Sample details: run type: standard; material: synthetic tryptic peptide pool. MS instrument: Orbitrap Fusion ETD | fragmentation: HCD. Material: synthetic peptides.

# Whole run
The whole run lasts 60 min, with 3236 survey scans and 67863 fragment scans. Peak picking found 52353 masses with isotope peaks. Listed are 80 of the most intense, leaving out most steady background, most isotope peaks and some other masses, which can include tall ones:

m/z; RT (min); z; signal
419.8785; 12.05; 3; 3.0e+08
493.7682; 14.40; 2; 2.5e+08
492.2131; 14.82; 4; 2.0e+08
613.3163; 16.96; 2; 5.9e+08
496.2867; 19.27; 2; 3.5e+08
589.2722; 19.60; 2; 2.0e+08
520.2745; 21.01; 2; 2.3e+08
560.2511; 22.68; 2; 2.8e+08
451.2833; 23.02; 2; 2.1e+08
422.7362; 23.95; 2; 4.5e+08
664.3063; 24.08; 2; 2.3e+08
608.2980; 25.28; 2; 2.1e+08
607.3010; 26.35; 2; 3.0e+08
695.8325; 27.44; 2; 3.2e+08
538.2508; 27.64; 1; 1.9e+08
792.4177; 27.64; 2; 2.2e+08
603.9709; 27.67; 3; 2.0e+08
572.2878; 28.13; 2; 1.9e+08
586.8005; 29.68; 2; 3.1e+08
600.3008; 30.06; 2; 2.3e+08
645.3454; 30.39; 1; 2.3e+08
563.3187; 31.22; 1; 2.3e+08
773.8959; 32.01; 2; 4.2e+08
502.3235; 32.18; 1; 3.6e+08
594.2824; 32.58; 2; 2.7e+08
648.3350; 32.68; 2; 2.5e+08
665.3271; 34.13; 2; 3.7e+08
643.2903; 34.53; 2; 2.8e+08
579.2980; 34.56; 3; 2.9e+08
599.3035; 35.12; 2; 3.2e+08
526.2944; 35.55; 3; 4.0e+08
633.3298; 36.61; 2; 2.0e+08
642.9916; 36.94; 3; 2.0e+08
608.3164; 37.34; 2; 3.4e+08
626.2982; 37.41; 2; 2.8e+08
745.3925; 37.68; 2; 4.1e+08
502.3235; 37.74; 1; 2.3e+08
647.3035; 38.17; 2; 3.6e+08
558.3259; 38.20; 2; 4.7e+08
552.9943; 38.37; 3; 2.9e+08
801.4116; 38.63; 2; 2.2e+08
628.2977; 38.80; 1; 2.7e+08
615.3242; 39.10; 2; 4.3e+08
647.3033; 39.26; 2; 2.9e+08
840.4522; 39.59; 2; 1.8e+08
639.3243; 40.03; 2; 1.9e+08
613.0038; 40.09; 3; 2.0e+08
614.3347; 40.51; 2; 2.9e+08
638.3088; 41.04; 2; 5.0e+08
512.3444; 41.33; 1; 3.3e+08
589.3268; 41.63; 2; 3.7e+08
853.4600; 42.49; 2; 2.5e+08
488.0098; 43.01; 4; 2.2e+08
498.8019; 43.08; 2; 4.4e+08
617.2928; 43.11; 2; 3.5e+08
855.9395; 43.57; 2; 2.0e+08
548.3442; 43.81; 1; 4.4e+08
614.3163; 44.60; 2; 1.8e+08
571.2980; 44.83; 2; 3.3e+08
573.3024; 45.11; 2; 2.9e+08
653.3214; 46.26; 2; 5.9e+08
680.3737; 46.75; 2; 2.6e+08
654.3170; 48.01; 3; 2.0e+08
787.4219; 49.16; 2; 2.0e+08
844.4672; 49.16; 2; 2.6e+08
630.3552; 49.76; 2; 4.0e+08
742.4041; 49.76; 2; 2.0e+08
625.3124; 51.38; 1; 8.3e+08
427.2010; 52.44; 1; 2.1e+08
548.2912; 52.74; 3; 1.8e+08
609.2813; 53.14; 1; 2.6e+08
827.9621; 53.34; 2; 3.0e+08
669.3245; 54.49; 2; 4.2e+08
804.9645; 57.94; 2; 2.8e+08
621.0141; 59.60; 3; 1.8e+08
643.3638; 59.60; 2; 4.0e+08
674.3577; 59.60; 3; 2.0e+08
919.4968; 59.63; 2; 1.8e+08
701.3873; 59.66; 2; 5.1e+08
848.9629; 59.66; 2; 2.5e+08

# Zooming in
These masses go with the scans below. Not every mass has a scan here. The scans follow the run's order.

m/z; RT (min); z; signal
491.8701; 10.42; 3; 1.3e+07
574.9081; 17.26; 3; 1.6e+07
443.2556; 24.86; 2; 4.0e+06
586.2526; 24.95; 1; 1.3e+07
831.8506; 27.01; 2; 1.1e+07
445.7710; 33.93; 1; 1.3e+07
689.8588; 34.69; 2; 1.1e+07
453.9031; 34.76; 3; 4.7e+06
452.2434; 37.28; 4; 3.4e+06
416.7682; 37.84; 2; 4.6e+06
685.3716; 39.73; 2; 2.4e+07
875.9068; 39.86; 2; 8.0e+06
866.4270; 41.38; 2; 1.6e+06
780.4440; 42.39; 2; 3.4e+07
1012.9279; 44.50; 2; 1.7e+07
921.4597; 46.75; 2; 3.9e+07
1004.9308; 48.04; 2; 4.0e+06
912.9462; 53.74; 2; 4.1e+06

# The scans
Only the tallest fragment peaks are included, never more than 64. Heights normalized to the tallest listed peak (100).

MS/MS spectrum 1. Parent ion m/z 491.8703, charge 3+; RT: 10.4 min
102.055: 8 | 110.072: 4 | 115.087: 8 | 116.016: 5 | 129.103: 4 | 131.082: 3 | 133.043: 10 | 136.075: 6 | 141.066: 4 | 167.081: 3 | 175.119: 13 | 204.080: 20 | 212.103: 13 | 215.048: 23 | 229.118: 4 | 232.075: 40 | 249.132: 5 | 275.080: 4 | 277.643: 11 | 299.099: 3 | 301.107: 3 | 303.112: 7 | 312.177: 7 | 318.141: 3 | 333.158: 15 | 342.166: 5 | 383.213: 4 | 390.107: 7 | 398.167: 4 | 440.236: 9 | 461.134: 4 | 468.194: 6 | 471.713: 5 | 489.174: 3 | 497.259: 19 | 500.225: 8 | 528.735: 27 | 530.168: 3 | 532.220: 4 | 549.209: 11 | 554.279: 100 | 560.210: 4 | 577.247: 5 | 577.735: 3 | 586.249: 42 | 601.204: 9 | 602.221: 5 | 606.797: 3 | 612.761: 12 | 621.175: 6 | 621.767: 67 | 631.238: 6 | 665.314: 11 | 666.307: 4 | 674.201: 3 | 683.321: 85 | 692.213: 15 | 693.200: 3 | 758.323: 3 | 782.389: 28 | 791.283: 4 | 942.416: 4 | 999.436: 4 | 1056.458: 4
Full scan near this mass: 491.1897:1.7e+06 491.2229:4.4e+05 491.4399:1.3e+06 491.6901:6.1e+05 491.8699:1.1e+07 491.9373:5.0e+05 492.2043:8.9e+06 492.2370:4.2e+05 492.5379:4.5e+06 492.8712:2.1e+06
What it could be: {"(+42.01)-MENGFTMC(+57.02)QTGR": "about even"}
Annotation:
y1: 175.119
y10++: 586.249
b2: 303.112
y10-H2O++: 577.247
y10-NH3++: 577.735
E immonium: 102.055
C(cam) immonium: 133.043

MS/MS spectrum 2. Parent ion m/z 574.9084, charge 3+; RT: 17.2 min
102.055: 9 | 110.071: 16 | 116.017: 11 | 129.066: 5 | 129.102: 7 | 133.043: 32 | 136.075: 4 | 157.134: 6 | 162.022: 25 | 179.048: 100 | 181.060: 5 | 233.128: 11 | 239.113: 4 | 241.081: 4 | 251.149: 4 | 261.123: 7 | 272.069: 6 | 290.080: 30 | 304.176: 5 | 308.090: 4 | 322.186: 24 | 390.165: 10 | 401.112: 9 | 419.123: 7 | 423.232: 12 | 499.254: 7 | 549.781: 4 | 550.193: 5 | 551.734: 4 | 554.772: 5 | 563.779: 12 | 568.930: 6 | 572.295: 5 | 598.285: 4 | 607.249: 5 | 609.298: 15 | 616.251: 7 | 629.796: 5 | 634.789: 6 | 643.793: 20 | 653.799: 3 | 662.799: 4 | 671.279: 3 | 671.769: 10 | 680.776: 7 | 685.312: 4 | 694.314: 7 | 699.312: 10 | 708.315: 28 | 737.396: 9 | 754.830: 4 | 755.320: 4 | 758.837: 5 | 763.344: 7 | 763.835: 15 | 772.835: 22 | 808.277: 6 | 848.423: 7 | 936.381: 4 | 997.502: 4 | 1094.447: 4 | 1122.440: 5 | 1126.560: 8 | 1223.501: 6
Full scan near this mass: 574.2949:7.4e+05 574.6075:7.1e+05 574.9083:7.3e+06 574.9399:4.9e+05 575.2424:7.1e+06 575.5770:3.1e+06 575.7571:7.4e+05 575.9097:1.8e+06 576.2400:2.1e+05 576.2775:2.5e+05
What it could be: {"ALHTADKPYEC(+57.02)EEC(+57.02)": "highly likely"}
Annotation:
y1: 179.048
y2: 308.090
b3: 322.186
b4: 423.232
b6: 609.298
b7: 737.396
b9: 997.502
b9++: 499.254
b10: 1126.560
b10++: 563.779
b11++: 643.793
b12++: 708.315
b13++: 772.835
y2-H2O: 290.080
y3-H2O: 419.123
b3-H2O: 304.176
b10-H2O++: 554.772
b11-H2O++: 634.789
b12-H2O++: 699.312
b13-H2O++: 763.835
a2: 157.134
internal PY-CO: 233.128
internal HT: 239.113
internal LH: 251.149
internal PY: 261.123
internal PYE: 390.165
internal PYEC(+57.02): 550.193
internal PYEC(+57.02)EE: 808.277
E immonium: 102.055
H immonium: 110.071
C(cam) immonium: 133.043
Y immonium: 136.075

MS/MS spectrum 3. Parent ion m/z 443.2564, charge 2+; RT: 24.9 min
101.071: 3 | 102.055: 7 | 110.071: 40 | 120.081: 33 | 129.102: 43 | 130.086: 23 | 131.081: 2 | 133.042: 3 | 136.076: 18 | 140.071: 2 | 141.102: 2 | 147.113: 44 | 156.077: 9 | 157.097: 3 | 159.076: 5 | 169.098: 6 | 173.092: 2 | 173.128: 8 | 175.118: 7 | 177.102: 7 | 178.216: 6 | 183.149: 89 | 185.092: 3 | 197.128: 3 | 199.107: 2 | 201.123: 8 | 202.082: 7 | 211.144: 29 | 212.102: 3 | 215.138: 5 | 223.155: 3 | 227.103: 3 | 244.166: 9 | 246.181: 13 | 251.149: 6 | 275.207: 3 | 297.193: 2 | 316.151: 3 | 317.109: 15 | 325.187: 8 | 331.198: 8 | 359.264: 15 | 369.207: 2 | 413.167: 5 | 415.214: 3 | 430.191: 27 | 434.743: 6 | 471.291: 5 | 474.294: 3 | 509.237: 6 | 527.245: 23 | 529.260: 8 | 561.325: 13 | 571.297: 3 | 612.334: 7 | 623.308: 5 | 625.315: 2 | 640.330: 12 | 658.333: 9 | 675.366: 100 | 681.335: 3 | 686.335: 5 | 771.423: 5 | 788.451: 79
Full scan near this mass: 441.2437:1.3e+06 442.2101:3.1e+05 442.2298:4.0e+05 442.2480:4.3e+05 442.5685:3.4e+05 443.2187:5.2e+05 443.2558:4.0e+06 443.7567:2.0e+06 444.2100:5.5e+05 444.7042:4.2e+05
What it could be: {"PLNSDLVK": "almost certain"}
Annotation:
y1: 147.113
y2: 246.181
y3: 359.264
y4: 474.294
y5: 561.325
y6: 675.366
y7: 788.451
b2: 211.144
b3: 325.187
b5: 527.245
b6: 640.330
y1-H2O: 129.102
y1-NH3: 130.086
y7-NH3: 771.423
b5-H2O: 509.237
b6-NH3: 623.308
a2: 183.149
a3: 297.193
a6: 612.334
p-NH3++: 434.743
internal NS: 202.082
internal SDL: 316.151
internal NSD: 317.109
internal SDLV: 415.214
internal LNSD: 430.191

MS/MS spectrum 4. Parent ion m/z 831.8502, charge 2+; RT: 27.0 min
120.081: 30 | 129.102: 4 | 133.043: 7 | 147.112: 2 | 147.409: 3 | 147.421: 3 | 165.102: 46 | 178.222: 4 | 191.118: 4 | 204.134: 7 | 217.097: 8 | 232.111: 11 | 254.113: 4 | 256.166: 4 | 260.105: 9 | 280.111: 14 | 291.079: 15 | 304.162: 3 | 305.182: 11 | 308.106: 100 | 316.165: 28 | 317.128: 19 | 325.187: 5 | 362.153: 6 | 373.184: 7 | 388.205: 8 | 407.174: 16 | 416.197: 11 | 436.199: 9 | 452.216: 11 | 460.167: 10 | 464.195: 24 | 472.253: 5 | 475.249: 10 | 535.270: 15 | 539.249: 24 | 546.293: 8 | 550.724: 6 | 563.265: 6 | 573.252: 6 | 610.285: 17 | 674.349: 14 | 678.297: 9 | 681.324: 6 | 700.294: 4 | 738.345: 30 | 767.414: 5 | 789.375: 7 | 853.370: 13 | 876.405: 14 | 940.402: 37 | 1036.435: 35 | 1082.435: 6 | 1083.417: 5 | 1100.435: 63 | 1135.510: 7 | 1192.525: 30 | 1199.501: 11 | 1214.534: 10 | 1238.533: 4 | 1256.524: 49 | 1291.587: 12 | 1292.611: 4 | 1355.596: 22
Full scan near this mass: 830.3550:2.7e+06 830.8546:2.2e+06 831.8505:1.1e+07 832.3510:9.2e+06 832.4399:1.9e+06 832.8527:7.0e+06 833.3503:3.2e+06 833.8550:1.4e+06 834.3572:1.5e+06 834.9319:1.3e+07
What it could be: {"FC(+57.02)VGVC(+57.02)SDGAASM(+15.99)TGK": "almost certain"}
Annotation:
y1: 147.112
y2: 204.134
y3: 305.182
y4: 452.216
y5: 539.249
y6: 610.285
y7: 681.324
y8: 738.345
y9: 853.370
y10: 940.402
y11: 1100.435
y11++: 550.724
y12: 1199.501
y13: 1256.524
y14: 1355.596
y14++: 678.297
b2: 308.106
b3: 407.174
b4: 464.195
b5: 563.265
y1-H2O: 129.102
y5-CH4SO: 475.249
y6-CH4SO: 546.293
y8-CH4SO: 674.349
y9-CH4SO: 789.375
y10-CH4SO: 876.405
y11-CH4SO: 1036.435
y12-CH4SO: 1135.510
y13-CH4SO: 1192.525
y14-CH4SO: 1291.587
a2: 280.111
a4: 436.199
a5: 535.270
internal C(+57.02)V-CO: 232.111
internal VGV: 256.166
internal C(+57.02)V: 260.105
internal C(+57.02)VG: 317.128
internal C(+57.02)VGV: 416.197
F immonium: 120.081
C(cam) immonium: 133.043
y14-CH4SO iso1: 1292.611

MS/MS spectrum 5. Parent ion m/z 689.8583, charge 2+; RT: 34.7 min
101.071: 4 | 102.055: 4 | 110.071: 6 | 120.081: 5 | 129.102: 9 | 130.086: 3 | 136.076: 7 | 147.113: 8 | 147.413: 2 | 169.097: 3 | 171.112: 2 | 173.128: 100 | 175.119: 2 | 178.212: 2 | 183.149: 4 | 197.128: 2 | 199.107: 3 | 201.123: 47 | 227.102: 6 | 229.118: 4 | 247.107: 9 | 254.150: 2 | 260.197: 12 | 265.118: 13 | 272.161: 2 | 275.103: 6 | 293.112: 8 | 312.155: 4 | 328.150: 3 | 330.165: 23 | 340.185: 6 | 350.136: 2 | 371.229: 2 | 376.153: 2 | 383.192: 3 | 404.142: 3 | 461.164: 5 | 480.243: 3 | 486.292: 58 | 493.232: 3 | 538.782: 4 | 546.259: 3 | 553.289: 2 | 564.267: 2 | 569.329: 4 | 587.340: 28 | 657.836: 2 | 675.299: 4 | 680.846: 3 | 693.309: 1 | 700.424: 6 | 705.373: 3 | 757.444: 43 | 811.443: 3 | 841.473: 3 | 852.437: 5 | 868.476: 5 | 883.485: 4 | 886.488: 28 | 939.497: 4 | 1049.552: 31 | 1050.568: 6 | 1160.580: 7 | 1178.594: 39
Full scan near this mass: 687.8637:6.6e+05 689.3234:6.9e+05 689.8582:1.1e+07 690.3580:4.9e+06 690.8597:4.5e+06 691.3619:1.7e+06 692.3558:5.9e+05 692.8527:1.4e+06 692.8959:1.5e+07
What it could be: {"TVEYEGITPELK": "almost certain"}
Annotation:
y1: 147.113
y2: 260.197
y4: 486.292
y5: 587.340
y6: 700.424
y7: 757.444
y8: 886.488
y9: 1049.552
y10: 1178.594
b2: 201.123
b3: 330.165
b4: 493.232
y1-H2O: 129.102
y1-NH3: 130.086
y3-H2O: 371.229
y5-H2O: 569.329
y8-H2O: 868.476
y10-H2O: 1160.580
b3-H2O: 312.155
a2: 173.128
internal GI: 171.112
internal TP: 199.107
internal PE: 227.102
internal VE: 229.118
internal GIT-H2O: 254.150
internal EY-CO: 265.118
internal GIT: 272.161
internal EY-H2O: 275.103
internal EY: 293.112
internal TPE: 328.150
internal PEL: 340.185
internal YEG: 350.136
E immonium: 102.055
Y immonium: 136.076
y9 iso1: 1050.568

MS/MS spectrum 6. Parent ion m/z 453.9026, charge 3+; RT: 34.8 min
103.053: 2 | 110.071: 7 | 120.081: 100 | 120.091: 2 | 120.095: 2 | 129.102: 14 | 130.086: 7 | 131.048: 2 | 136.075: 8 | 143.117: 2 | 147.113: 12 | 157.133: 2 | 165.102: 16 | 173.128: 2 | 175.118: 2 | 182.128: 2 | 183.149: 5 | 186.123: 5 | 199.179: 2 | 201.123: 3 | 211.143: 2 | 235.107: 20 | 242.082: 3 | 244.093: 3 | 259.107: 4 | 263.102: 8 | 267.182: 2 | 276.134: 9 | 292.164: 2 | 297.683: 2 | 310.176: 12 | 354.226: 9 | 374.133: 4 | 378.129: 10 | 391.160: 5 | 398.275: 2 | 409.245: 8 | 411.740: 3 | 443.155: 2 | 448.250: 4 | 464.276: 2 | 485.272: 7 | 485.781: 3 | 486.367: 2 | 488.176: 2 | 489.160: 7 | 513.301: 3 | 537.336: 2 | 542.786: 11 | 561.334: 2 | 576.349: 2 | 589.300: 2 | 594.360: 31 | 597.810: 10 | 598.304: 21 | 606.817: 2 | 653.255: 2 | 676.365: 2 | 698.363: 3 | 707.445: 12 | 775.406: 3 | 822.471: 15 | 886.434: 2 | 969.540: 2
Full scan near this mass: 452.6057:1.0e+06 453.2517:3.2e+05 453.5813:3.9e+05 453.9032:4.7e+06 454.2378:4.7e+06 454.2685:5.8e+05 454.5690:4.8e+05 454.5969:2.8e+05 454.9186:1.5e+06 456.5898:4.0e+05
What it could be: {"FQDFDIGKVYK": "almost certain"}
Annotation:
y1: 147.113
y2: 310.176
y3: 409.245
y4: 537.336
y5: 594.360
y5++: 297.683
y6: 707.445
y6++: 354.226
y7: 822.471
y7++: 411.740
y8: 969.540
y8++: 485.272
y9++: 542.786
y10++: 606.817
b2: 276.134
b3: 391.160
b5: 653.255
y1-H2O: 129.102
y1-NH3: 130.086
y2-H2O: 292.164
y10-H2O++: 597.810
b2-NH3: 259.107
b3-NH3: 374.133
internal GK: 186.123
internal DF-CO: 235.107
internal QD: 244.093
internal DF: 263.102
internal DFD: 378.129
internal IGKV: 398.275
internal GKVY: 448.250
F immonium: 120.081
Y immonium: 136.075
y8++ iso1: 485.781

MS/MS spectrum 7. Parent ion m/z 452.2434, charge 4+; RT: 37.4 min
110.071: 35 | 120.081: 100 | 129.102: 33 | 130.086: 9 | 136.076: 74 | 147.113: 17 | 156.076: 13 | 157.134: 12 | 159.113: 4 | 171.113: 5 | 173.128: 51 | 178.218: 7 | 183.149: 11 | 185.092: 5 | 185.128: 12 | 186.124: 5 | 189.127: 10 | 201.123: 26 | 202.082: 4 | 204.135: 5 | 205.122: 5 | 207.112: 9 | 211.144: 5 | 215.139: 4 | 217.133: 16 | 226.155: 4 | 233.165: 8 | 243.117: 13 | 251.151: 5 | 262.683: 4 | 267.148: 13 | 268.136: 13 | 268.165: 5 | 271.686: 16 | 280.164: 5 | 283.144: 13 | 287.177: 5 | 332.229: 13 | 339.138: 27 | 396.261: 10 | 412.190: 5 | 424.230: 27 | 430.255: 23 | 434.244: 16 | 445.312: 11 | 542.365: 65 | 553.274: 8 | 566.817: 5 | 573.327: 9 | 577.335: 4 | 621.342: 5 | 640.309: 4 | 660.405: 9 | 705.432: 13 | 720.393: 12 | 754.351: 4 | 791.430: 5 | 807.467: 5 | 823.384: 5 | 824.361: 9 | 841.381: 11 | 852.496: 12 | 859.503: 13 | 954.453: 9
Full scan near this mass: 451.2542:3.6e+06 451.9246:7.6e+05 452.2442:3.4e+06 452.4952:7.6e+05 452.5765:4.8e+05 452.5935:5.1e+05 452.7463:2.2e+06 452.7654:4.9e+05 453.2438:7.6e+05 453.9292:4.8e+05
What it could be: {"SNTHISNSLFYPLGKK": "almost certain"}
Annotation:
y1: 147.113
y3: 332.229
y4: 445.312
y5: 542.365
y5++: 271.686
y6: 705.432
y7: 852.496
b2: 202.082
b5: 553.274
b6: 640.309
b7: 754.351
b8: 841.381
b9: 954.453
y1-H2O: 129.102
y1-NH3: 130.086
b5-H2O++: 268.136
b8-NH3: 824.361
b8-H2O++: 412.190
internal LG: 171.113
internal IS-CO: 173.128
internal PL-CO: 183.149
internal GK: 186.124
internal IS: 201.123
internal PL: 211.144
internal HI: 251.151
internal PLG: 268.165
internal PLGK: 396.261
internal LFY: 424.230
H immonium: 110.071
F immonium: 120.081
Y immonium: 136.076

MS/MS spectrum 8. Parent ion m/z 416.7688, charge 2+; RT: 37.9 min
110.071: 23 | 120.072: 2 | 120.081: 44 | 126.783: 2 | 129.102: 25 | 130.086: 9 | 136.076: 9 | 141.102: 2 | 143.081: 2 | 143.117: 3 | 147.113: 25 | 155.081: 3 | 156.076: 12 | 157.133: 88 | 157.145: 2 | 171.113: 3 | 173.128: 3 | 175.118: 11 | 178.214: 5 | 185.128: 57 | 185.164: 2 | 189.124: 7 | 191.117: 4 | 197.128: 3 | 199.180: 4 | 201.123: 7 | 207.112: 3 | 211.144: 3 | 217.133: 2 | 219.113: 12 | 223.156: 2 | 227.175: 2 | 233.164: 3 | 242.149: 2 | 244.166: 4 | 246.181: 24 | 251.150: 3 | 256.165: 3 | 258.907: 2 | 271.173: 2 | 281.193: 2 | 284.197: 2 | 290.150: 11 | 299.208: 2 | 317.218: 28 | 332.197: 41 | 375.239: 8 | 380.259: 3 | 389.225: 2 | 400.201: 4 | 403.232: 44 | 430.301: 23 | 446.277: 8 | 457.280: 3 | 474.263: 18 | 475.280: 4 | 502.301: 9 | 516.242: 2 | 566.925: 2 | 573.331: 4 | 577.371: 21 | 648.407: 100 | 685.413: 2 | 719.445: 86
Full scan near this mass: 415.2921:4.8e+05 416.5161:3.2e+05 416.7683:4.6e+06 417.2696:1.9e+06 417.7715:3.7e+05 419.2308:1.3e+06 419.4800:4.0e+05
What it could be: {"LAAFLAVK": "almost certain"}
Annotation:
y1: 147.113
y2: 246.181
y3: 317.218
y4: 430.301
y5: 577.371
y6: 648.407
y7: 719.445
b2: 185.128
b3: 256.165
b4: 403.232
y1-H2O: 129.102
y1-NH3: 130.086
y3-H2O: 299.208
a2: 157.133
a4: 375.239
internal AA: 143.081
internal AV-CO: 143.117
internal AV: 171.113
internal AF-CO: 191.117
internal AF: 219.113
internal LAV: 284.197
internal AAF: 290.150
internal AFL: 332.197
F immonium: 120.081

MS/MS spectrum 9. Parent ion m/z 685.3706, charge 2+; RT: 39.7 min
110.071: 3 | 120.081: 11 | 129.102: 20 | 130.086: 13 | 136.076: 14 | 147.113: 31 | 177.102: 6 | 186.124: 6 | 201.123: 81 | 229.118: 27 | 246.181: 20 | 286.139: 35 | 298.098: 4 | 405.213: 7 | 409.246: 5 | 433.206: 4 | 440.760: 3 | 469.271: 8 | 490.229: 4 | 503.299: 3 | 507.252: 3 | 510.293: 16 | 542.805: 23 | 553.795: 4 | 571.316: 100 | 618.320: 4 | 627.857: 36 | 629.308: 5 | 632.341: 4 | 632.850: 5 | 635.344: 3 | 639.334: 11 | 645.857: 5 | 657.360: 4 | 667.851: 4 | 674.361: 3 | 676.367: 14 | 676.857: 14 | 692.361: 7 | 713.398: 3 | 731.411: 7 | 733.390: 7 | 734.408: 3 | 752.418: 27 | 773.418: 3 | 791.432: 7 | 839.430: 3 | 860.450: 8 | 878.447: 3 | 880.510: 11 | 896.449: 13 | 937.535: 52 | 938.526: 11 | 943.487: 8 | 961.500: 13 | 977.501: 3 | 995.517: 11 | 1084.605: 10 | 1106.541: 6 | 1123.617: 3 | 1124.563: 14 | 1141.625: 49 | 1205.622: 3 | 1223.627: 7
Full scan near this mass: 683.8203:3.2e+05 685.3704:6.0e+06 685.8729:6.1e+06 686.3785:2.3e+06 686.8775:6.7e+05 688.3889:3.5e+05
What it could be: {"DIGFGKLETYVK": "almost certain"}
Annotation:
y1: 147.113
y2: 246.181
y3: 409.246
y4: 510.293
y5: 639.334
y6: 752.418
y7: 880.510
y7++: 440.760
y8: 937.535
y8++: 469.271
y9: 1084.605
y9++: 542.805
y10: 1141.625
y10++: 571.316
y11++: 627.857
b2: 229.118
b3: 286.139
b4: 433.206
b5: 490.229
b6: 618.320
b7: 731.411
b8: 860.450
b9: 961.500
b10: 1124.563
b11: 1223.627
y1-H2O: 129.102
y1-NH3: 130.086
y6-H2O: 734.408
y10-H2O: 1123.617
b7-H2O: 713.398
b9-H2O: 943.487
b10-H2O: 1106.541
b11-H2O: 1205.622
a2: 201.123
a4: 405.213
p-H2O++: 676.367
p-NH3++: 676.857
internal GK: 186.124
internal LETY: 507.252
F immonium: 120.081
Y immonium: 136.076
y8 iso1: 938.526

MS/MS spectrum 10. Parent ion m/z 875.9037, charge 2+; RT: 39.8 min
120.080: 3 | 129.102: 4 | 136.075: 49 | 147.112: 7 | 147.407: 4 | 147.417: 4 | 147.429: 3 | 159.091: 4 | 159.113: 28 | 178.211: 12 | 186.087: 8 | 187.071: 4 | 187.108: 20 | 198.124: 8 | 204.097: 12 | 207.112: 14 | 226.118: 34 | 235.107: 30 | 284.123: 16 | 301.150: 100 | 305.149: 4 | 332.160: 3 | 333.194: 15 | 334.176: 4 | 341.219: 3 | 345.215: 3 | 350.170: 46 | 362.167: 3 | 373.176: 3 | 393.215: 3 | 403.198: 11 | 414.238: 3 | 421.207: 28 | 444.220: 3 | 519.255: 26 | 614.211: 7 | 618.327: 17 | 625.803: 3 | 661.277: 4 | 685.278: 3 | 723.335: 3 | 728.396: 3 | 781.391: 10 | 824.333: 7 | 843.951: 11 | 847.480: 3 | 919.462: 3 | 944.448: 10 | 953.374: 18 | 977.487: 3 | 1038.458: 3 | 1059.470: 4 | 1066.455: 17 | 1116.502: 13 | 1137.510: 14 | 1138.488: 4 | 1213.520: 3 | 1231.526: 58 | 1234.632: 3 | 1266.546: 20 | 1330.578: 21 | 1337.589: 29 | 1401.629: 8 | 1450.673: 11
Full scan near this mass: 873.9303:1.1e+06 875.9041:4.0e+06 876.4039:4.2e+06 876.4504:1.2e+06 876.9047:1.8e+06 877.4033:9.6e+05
What it could be: {"SYLC(+57.02)HYELAEALPQG": "highly likely"}
Annotation:
y2: 204.097
y3: 301.150
y4: 414.238
b5: 661.277
b6: 824.333
b7: 953.374
b8: 1066.455
b9: 1137.510
b10: 1266.546
b11: 1337.589
b12: 1450.673
y2-H2O: 186.087
y2-NH3: 187.071
y3-NH3: 284.123
y8-NH3: 781.391
a8: 1038.458
Y immonium: 136.075

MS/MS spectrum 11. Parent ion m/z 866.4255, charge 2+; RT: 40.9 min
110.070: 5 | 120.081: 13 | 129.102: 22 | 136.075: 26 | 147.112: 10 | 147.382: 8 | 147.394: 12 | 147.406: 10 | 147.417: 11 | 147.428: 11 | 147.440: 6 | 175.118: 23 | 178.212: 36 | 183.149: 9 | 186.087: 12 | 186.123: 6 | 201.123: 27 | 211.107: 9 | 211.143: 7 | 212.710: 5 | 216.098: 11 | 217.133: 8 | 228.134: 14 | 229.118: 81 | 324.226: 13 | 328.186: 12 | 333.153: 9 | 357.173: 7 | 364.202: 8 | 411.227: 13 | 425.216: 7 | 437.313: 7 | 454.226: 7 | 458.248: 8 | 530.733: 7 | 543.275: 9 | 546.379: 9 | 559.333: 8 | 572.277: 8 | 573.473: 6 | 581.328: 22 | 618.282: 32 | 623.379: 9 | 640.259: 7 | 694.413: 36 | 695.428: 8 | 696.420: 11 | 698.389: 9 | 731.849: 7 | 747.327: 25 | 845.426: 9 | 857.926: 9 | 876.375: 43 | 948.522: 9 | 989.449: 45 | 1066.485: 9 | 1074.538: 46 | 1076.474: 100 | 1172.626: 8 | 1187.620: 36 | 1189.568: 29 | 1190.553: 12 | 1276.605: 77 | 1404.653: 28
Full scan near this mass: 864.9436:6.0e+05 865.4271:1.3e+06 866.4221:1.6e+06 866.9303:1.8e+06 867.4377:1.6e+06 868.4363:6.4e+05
What it could be: {"VEVQSLSLEEC(+57.02)PWR": "almost certain"}
Annotation:
y1: 175.118
y3: 458.248
y4: 618.282
y5: 747.327
y6: 876.375
y7: 989.449
y8: 1076.474
y9: 1189.568
y10: 1276.605
y11: 1404.653
b2: 229.118
b3: 328.186
b5: 543.275
b2-H2O: 211.107
a2: 201.123
internal QS: 216.098
internal VQ: 228.134
internal EVQ: 357.173
y9 iso1: 1190.553

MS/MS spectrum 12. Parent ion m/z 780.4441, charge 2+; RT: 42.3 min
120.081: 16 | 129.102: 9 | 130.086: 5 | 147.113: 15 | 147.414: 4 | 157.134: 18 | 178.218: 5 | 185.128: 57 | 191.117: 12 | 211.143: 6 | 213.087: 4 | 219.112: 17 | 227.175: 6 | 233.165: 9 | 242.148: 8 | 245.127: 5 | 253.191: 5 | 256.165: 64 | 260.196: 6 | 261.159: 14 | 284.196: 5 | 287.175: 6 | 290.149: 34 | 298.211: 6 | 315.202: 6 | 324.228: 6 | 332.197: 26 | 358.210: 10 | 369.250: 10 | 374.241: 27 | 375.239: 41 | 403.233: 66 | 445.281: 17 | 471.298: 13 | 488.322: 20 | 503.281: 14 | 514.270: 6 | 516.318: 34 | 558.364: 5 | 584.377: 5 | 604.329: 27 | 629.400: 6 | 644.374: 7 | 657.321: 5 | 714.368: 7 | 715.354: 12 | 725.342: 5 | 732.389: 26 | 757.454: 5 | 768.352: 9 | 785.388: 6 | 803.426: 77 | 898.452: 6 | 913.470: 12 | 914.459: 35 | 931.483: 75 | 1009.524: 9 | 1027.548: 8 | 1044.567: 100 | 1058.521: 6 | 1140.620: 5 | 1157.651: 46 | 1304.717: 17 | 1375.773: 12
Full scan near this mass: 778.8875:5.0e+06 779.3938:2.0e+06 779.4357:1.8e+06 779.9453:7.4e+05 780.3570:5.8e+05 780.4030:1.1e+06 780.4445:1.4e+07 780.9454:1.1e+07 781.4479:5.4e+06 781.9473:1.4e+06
What it could be: {"IAAFLLQAQTENIK": "almost certain"}
Annotation:
y1: 147.113
y2: 260.196
y3: 374.241
y4: 503.281
y5: 604.329
y6: 732.389
y7: 803.426
y8: 931.483
y9: 1044.567
y10: 1157.651
y11: 1304.717
b2: 185.128
b3: 256.165
b4: 403.233
b5: 516.318
b6: 629.400
b7: 757.454
y1-H2O: 129.102
y1-NH3: 130.086
y6-NH3: 715.354
y8-H2O: 913.470
y8-NH3: 914.459
y9-NH3: 1027.548
y9-NH3++: 514.270
y10-NH3: 1140.620
a2: 157.134
a4: 375.239
a5: 488.322
internal AF-CO: 191.117
internal AF: 219.112
internal LL: 227.175
internal FL-CO: 233.165
internal LQ: 242.148
internal FL: 261.159
internal AAF: 290.149
internal AFL: 332.197
internal AFLL: 445.281
F immonium: 120.081

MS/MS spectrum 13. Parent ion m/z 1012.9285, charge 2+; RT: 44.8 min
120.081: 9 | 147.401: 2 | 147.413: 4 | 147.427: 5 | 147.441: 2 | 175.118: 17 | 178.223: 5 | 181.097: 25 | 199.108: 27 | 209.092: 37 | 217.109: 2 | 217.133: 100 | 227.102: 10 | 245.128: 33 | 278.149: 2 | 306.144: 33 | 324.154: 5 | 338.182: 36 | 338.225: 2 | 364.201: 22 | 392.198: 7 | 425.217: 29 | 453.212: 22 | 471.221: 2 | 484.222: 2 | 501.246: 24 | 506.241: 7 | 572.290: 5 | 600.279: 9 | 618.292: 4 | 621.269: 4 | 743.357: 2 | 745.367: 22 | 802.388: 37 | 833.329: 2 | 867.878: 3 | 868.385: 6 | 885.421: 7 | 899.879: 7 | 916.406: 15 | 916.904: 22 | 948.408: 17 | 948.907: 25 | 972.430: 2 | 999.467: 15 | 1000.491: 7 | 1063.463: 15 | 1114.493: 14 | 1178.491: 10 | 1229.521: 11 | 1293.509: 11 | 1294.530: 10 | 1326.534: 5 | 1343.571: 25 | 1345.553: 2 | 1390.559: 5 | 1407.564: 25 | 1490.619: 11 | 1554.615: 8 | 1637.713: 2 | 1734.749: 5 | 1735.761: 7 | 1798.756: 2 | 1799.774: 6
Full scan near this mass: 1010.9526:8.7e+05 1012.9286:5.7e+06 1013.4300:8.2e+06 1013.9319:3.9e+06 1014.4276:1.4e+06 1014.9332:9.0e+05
What it could be: {"EPPFFNDDNM(+15.99)GPFYYR": "almost certain"}
Annotation:
y1: 175.118
y2: 338.182
y3: 501.246
y5: 745.367
y6: 802.388
y8: 1063.463
y9: 1178.491
y10: 1293.509
y11: 1407.564
y12: 1554.615
y14: 1798.756
y14++: 899.879
y15++: 948.408
b2: 227.102
b3: 324.154
b4: 471.221
b5: 618.292
y3-NH3: 484.222
y7-CH4SO: 885.421
y8-CH4SO: 999.467
y9-CH4SO: 1114.493
y10-CH4SO: 1229.521
y11-CH4SO: 1343.571
y12-CH4SO: 1490.619
y13-CH4SO: 1637.713
y14-CH4SO: 1734.749
y14-CH4SO++: 867.878
y15-CH4SO++: 916.406
b2-H2O: 209.092
b3-H2O: 306.144
b4-H2O: 453.212
b5-H2O: 600.279
a2: 199.108
internal PF-CO: 217.133
internal PF: 245.128
internal PFF: 392.198
internal PFFN: 506.241
internal PFFND: 621.269
F immonium: 120.081
y15-CH4SO++ iso1: 916.904
y15++ iso1: 948.907
y10 iso1: 1294.530
y14-CH4SO iso1: 1735.761

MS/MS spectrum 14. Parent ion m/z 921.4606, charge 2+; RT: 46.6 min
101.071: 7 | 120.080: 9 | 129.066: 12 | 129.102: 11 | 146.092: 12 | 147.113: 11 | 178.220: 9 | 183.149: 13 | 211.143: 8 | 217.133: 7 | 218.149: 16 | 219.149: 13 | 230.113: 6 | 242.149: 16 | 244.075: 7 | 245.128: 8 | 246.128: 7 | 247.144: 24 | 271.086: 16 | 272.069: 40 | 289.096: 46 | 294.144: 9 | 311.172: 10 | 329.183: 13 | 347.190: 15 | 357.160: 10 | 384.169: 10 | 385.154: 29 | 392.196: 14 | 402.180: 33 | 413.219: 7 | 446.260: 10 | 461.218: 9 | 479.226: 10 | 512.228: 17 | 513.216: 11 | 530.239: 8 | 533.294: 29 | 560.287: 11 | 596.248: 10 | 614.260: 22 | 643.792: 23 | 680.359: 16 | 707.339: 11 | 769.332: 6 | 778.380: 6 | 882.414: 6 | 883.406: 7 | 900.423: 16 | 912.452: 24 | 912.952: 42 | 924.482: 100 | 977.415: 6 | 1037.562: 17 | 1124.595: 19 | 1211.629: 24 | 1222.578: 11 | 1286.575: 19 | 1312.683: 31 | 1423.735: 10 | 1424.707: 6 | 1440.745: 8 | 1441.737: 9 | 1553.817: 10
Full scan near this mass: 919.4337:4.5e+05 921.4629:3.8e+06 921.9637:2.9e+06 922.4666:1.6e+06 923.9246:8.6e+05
What it could be: {"QC(+57.02)LQTSSLPFFSVEAK": "almost certain"}
Annotation:
y1: 147.113
y2: 218.149
y3: 347.190
y4: 446.260
y5: 533.294
y6: 680.359
y8: 924.482
y9: 1037.562
y10: 1124.595
y11: 1211.629
y12: 1312.683
y13: 1440.745
y14: 1553.817
b2: 289.096
b3: 402.180
b4: 530.239
y1-H2O: 129.102
y3-H2O: 329.183
b2-H2O: 271.086
b2-NH3: 272.069
b3-H2O: 384.169
b3-NH3: 385.154
b4-H2O: 512.228
b4-NH3: 513.216
b5-NH3: 614.260
b8-H2O: 900.423
a1: 101.071
p-H2O++: 912.452
p-NH3++: 912.952
internal LP-CO: 183.149
internal LP: 211.143
internal PF-CO: 217.133
internal QT: 230.113
internal LQ: 242.149
internal PF: 245.128
internal PFF: 392.196
internal PFFS: 479.226
internal PFFSVE: 707.339
F immonium: 120.080
y13 iso1: 1441.737

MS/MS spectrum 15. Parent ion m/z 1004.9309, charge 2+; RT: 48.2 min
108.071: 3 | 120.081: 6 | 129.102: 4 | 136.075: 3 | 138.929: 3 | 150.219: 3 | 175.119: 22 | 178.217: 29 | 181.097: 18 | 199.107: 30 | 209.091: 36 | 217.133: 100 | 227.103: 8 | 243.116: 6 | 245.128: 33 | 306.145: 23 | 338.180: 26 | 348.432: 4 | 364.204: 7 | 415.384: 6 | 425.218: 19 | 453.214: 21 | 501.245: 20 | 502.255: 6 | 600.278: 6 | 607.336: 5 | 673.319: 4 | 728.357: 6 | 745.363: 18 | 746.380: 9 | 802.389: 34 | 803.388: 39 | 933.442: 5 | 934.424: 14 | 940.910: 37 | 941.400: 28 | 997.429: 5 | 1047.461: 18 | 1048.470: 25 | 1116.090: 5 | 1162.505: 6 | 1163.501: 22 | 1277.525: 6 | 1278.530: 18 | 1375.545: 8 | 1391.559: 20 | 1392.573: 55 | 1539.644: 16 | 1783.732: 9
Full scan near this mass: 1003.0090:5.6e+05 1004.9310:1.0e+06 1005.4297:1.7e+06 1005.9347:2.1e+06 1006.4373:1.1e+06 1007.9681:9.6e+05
Compared with scan 13, this peptide measures about 16.00 Da lighter. The peaks in common include scan 13's b2, y1, y2, y3, y5 and y6. Moved by the same mass: that scan's y8 to 1047.461, y9 to 1162.505, y10 to 1277.525, y11 to 1391.559.
What it could be: {"EPPFFNDDNMGPFYYR": "almost certain"}
Annotation:
y1: 175.119
y2: 338.180
y3: 501.245
y5: 745.363
y6: 802.389
y7: 933.442
y8: 1047.461
y9: 1162.505
y10: 1277.525
y11: 1391.559
b2: 227.103
y5-NH3: 728.357
b2-H2O: 209.091
b3-H2O: 306.145
b4-H2O: 453.214
b5-H2O: 600.278
a2: 199.107
F immonium: 120.081
Y immonium: 136.075
y3 iso1: 502.255

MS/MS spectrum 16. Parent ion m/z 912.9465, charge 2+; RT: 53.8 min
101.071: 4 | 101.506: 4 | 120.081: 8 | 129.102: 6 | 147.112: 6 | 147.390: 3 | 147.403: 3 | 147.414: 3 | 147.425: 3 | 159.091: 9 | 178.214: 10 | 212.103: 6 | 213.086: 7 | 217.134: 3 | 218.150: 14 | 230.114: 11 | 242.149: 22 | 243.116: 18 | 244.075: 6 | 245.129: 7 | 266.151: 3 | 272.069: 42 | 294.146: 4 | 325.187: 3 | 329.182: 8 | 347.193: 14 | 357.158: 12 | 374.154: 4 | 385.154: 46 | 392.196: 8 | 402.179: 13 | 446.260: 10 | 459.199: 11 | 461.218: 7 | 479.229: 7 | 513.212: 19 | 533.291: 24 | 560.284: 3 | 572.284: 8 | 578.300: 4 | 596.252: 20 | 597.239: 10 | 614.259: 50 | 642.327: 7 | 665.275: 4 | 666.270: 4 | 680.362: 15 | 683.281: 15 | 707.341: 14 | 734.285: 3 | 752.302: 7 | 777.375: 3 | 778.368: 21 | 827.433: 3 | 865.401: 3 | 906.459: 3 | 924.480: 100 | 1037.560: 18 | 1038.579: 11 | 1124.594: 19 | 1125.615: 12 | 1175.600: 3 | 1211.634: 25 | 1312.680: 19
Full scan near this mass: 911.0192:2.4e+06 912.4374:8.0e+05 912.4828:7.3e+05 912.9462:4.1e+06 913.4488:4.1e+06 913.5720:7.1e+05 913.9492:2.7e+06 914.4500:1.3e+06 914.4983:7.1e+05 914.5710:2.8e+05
Compared with scan 14, this peptide measures about 17.03 Da lighter. Shared peaks include scan 14's y4, y5, y6, y8, y9, y10, y11 and y12. Shifted by that mass: scan 14's b2 to 272.069, b3 to 385.154, b4 to 513.212.
What it could be: {"(-17.03)-QC(+57.02)LQTSSLPFFSVEAK": "almost certain"}
Annotation:
y1: 147.112
y2: 218.150
y3: 347.193
y4: 446.260
y5: 533.291
y6: 680.362
y7: 827.433
y8: 924.480
y9: 1037.560
y10: 1124.594
y11: 1211.634
y12: 1312.680
b2: 272.069
b3: 385.154
b4: 513.212
b5: 614.259
y1-H2O: 129.102
y3-H2O: 329.182
b5-H2O: 596.252
b5-NH3: 597.239
b6-H2O: 683.281
a2: 244.075
a3: 357.158
internal QT-H2O: 212.103
internal PF-CO: 217.134
internal QT: 230.114
internal LQ: 242.149
internal PF: 245.129
internal PFF: 392.196
internal C(+57.02)LQ: 402.179
internal PFFS: 479.229
internal PFFSV: 578.300
internal PFFSVE: 707.341
Q immonium: 101.071
F immonium: 120.081
y9 iso1: 1038.579
y10 iso1: 1125.615

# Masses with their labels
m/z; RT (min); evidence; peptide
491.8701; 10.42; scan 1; (+42.01)-MENGFTMC(+57.02)QTGR (uncertain)
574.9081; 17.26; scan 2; ALHTADKPYEC(+57.02)EEC(+57.02)
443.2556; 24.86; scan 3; PLNSDLVK
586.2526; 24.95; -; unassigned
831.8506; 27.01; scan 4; FC(+57.02)VGVC(+57.02)SDGAASM(+15.99)TGK
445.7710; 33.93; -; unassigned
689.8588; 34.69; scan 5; TVEYEGITPELK
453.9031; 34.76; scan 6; FQDFDIGKVYK
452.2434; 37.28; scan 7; SNTHISNSLFYPLGKK
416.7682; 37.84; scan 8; LAAFLAVK
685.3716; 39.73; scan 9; DIGFGKLETYVK
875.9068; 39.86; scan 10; SYLC(+57.02)HYELAEALPQG
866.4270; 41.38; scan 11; VEVQSLSLEEC(+57.02)PWR
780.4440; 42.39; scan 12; IAAFLLQAQTENIK
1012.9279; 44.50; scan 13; EPPFFNDDNM(+15.99)GPFYYR
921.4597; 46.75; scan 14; QC(+57.02)LQTSSLPFFSVEAK
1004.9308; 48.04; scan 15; EPPFFNDDNMGPFYYR
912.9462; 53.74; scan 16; (-17.03)-QC(+57.02)LQTSSLPFFSVEAK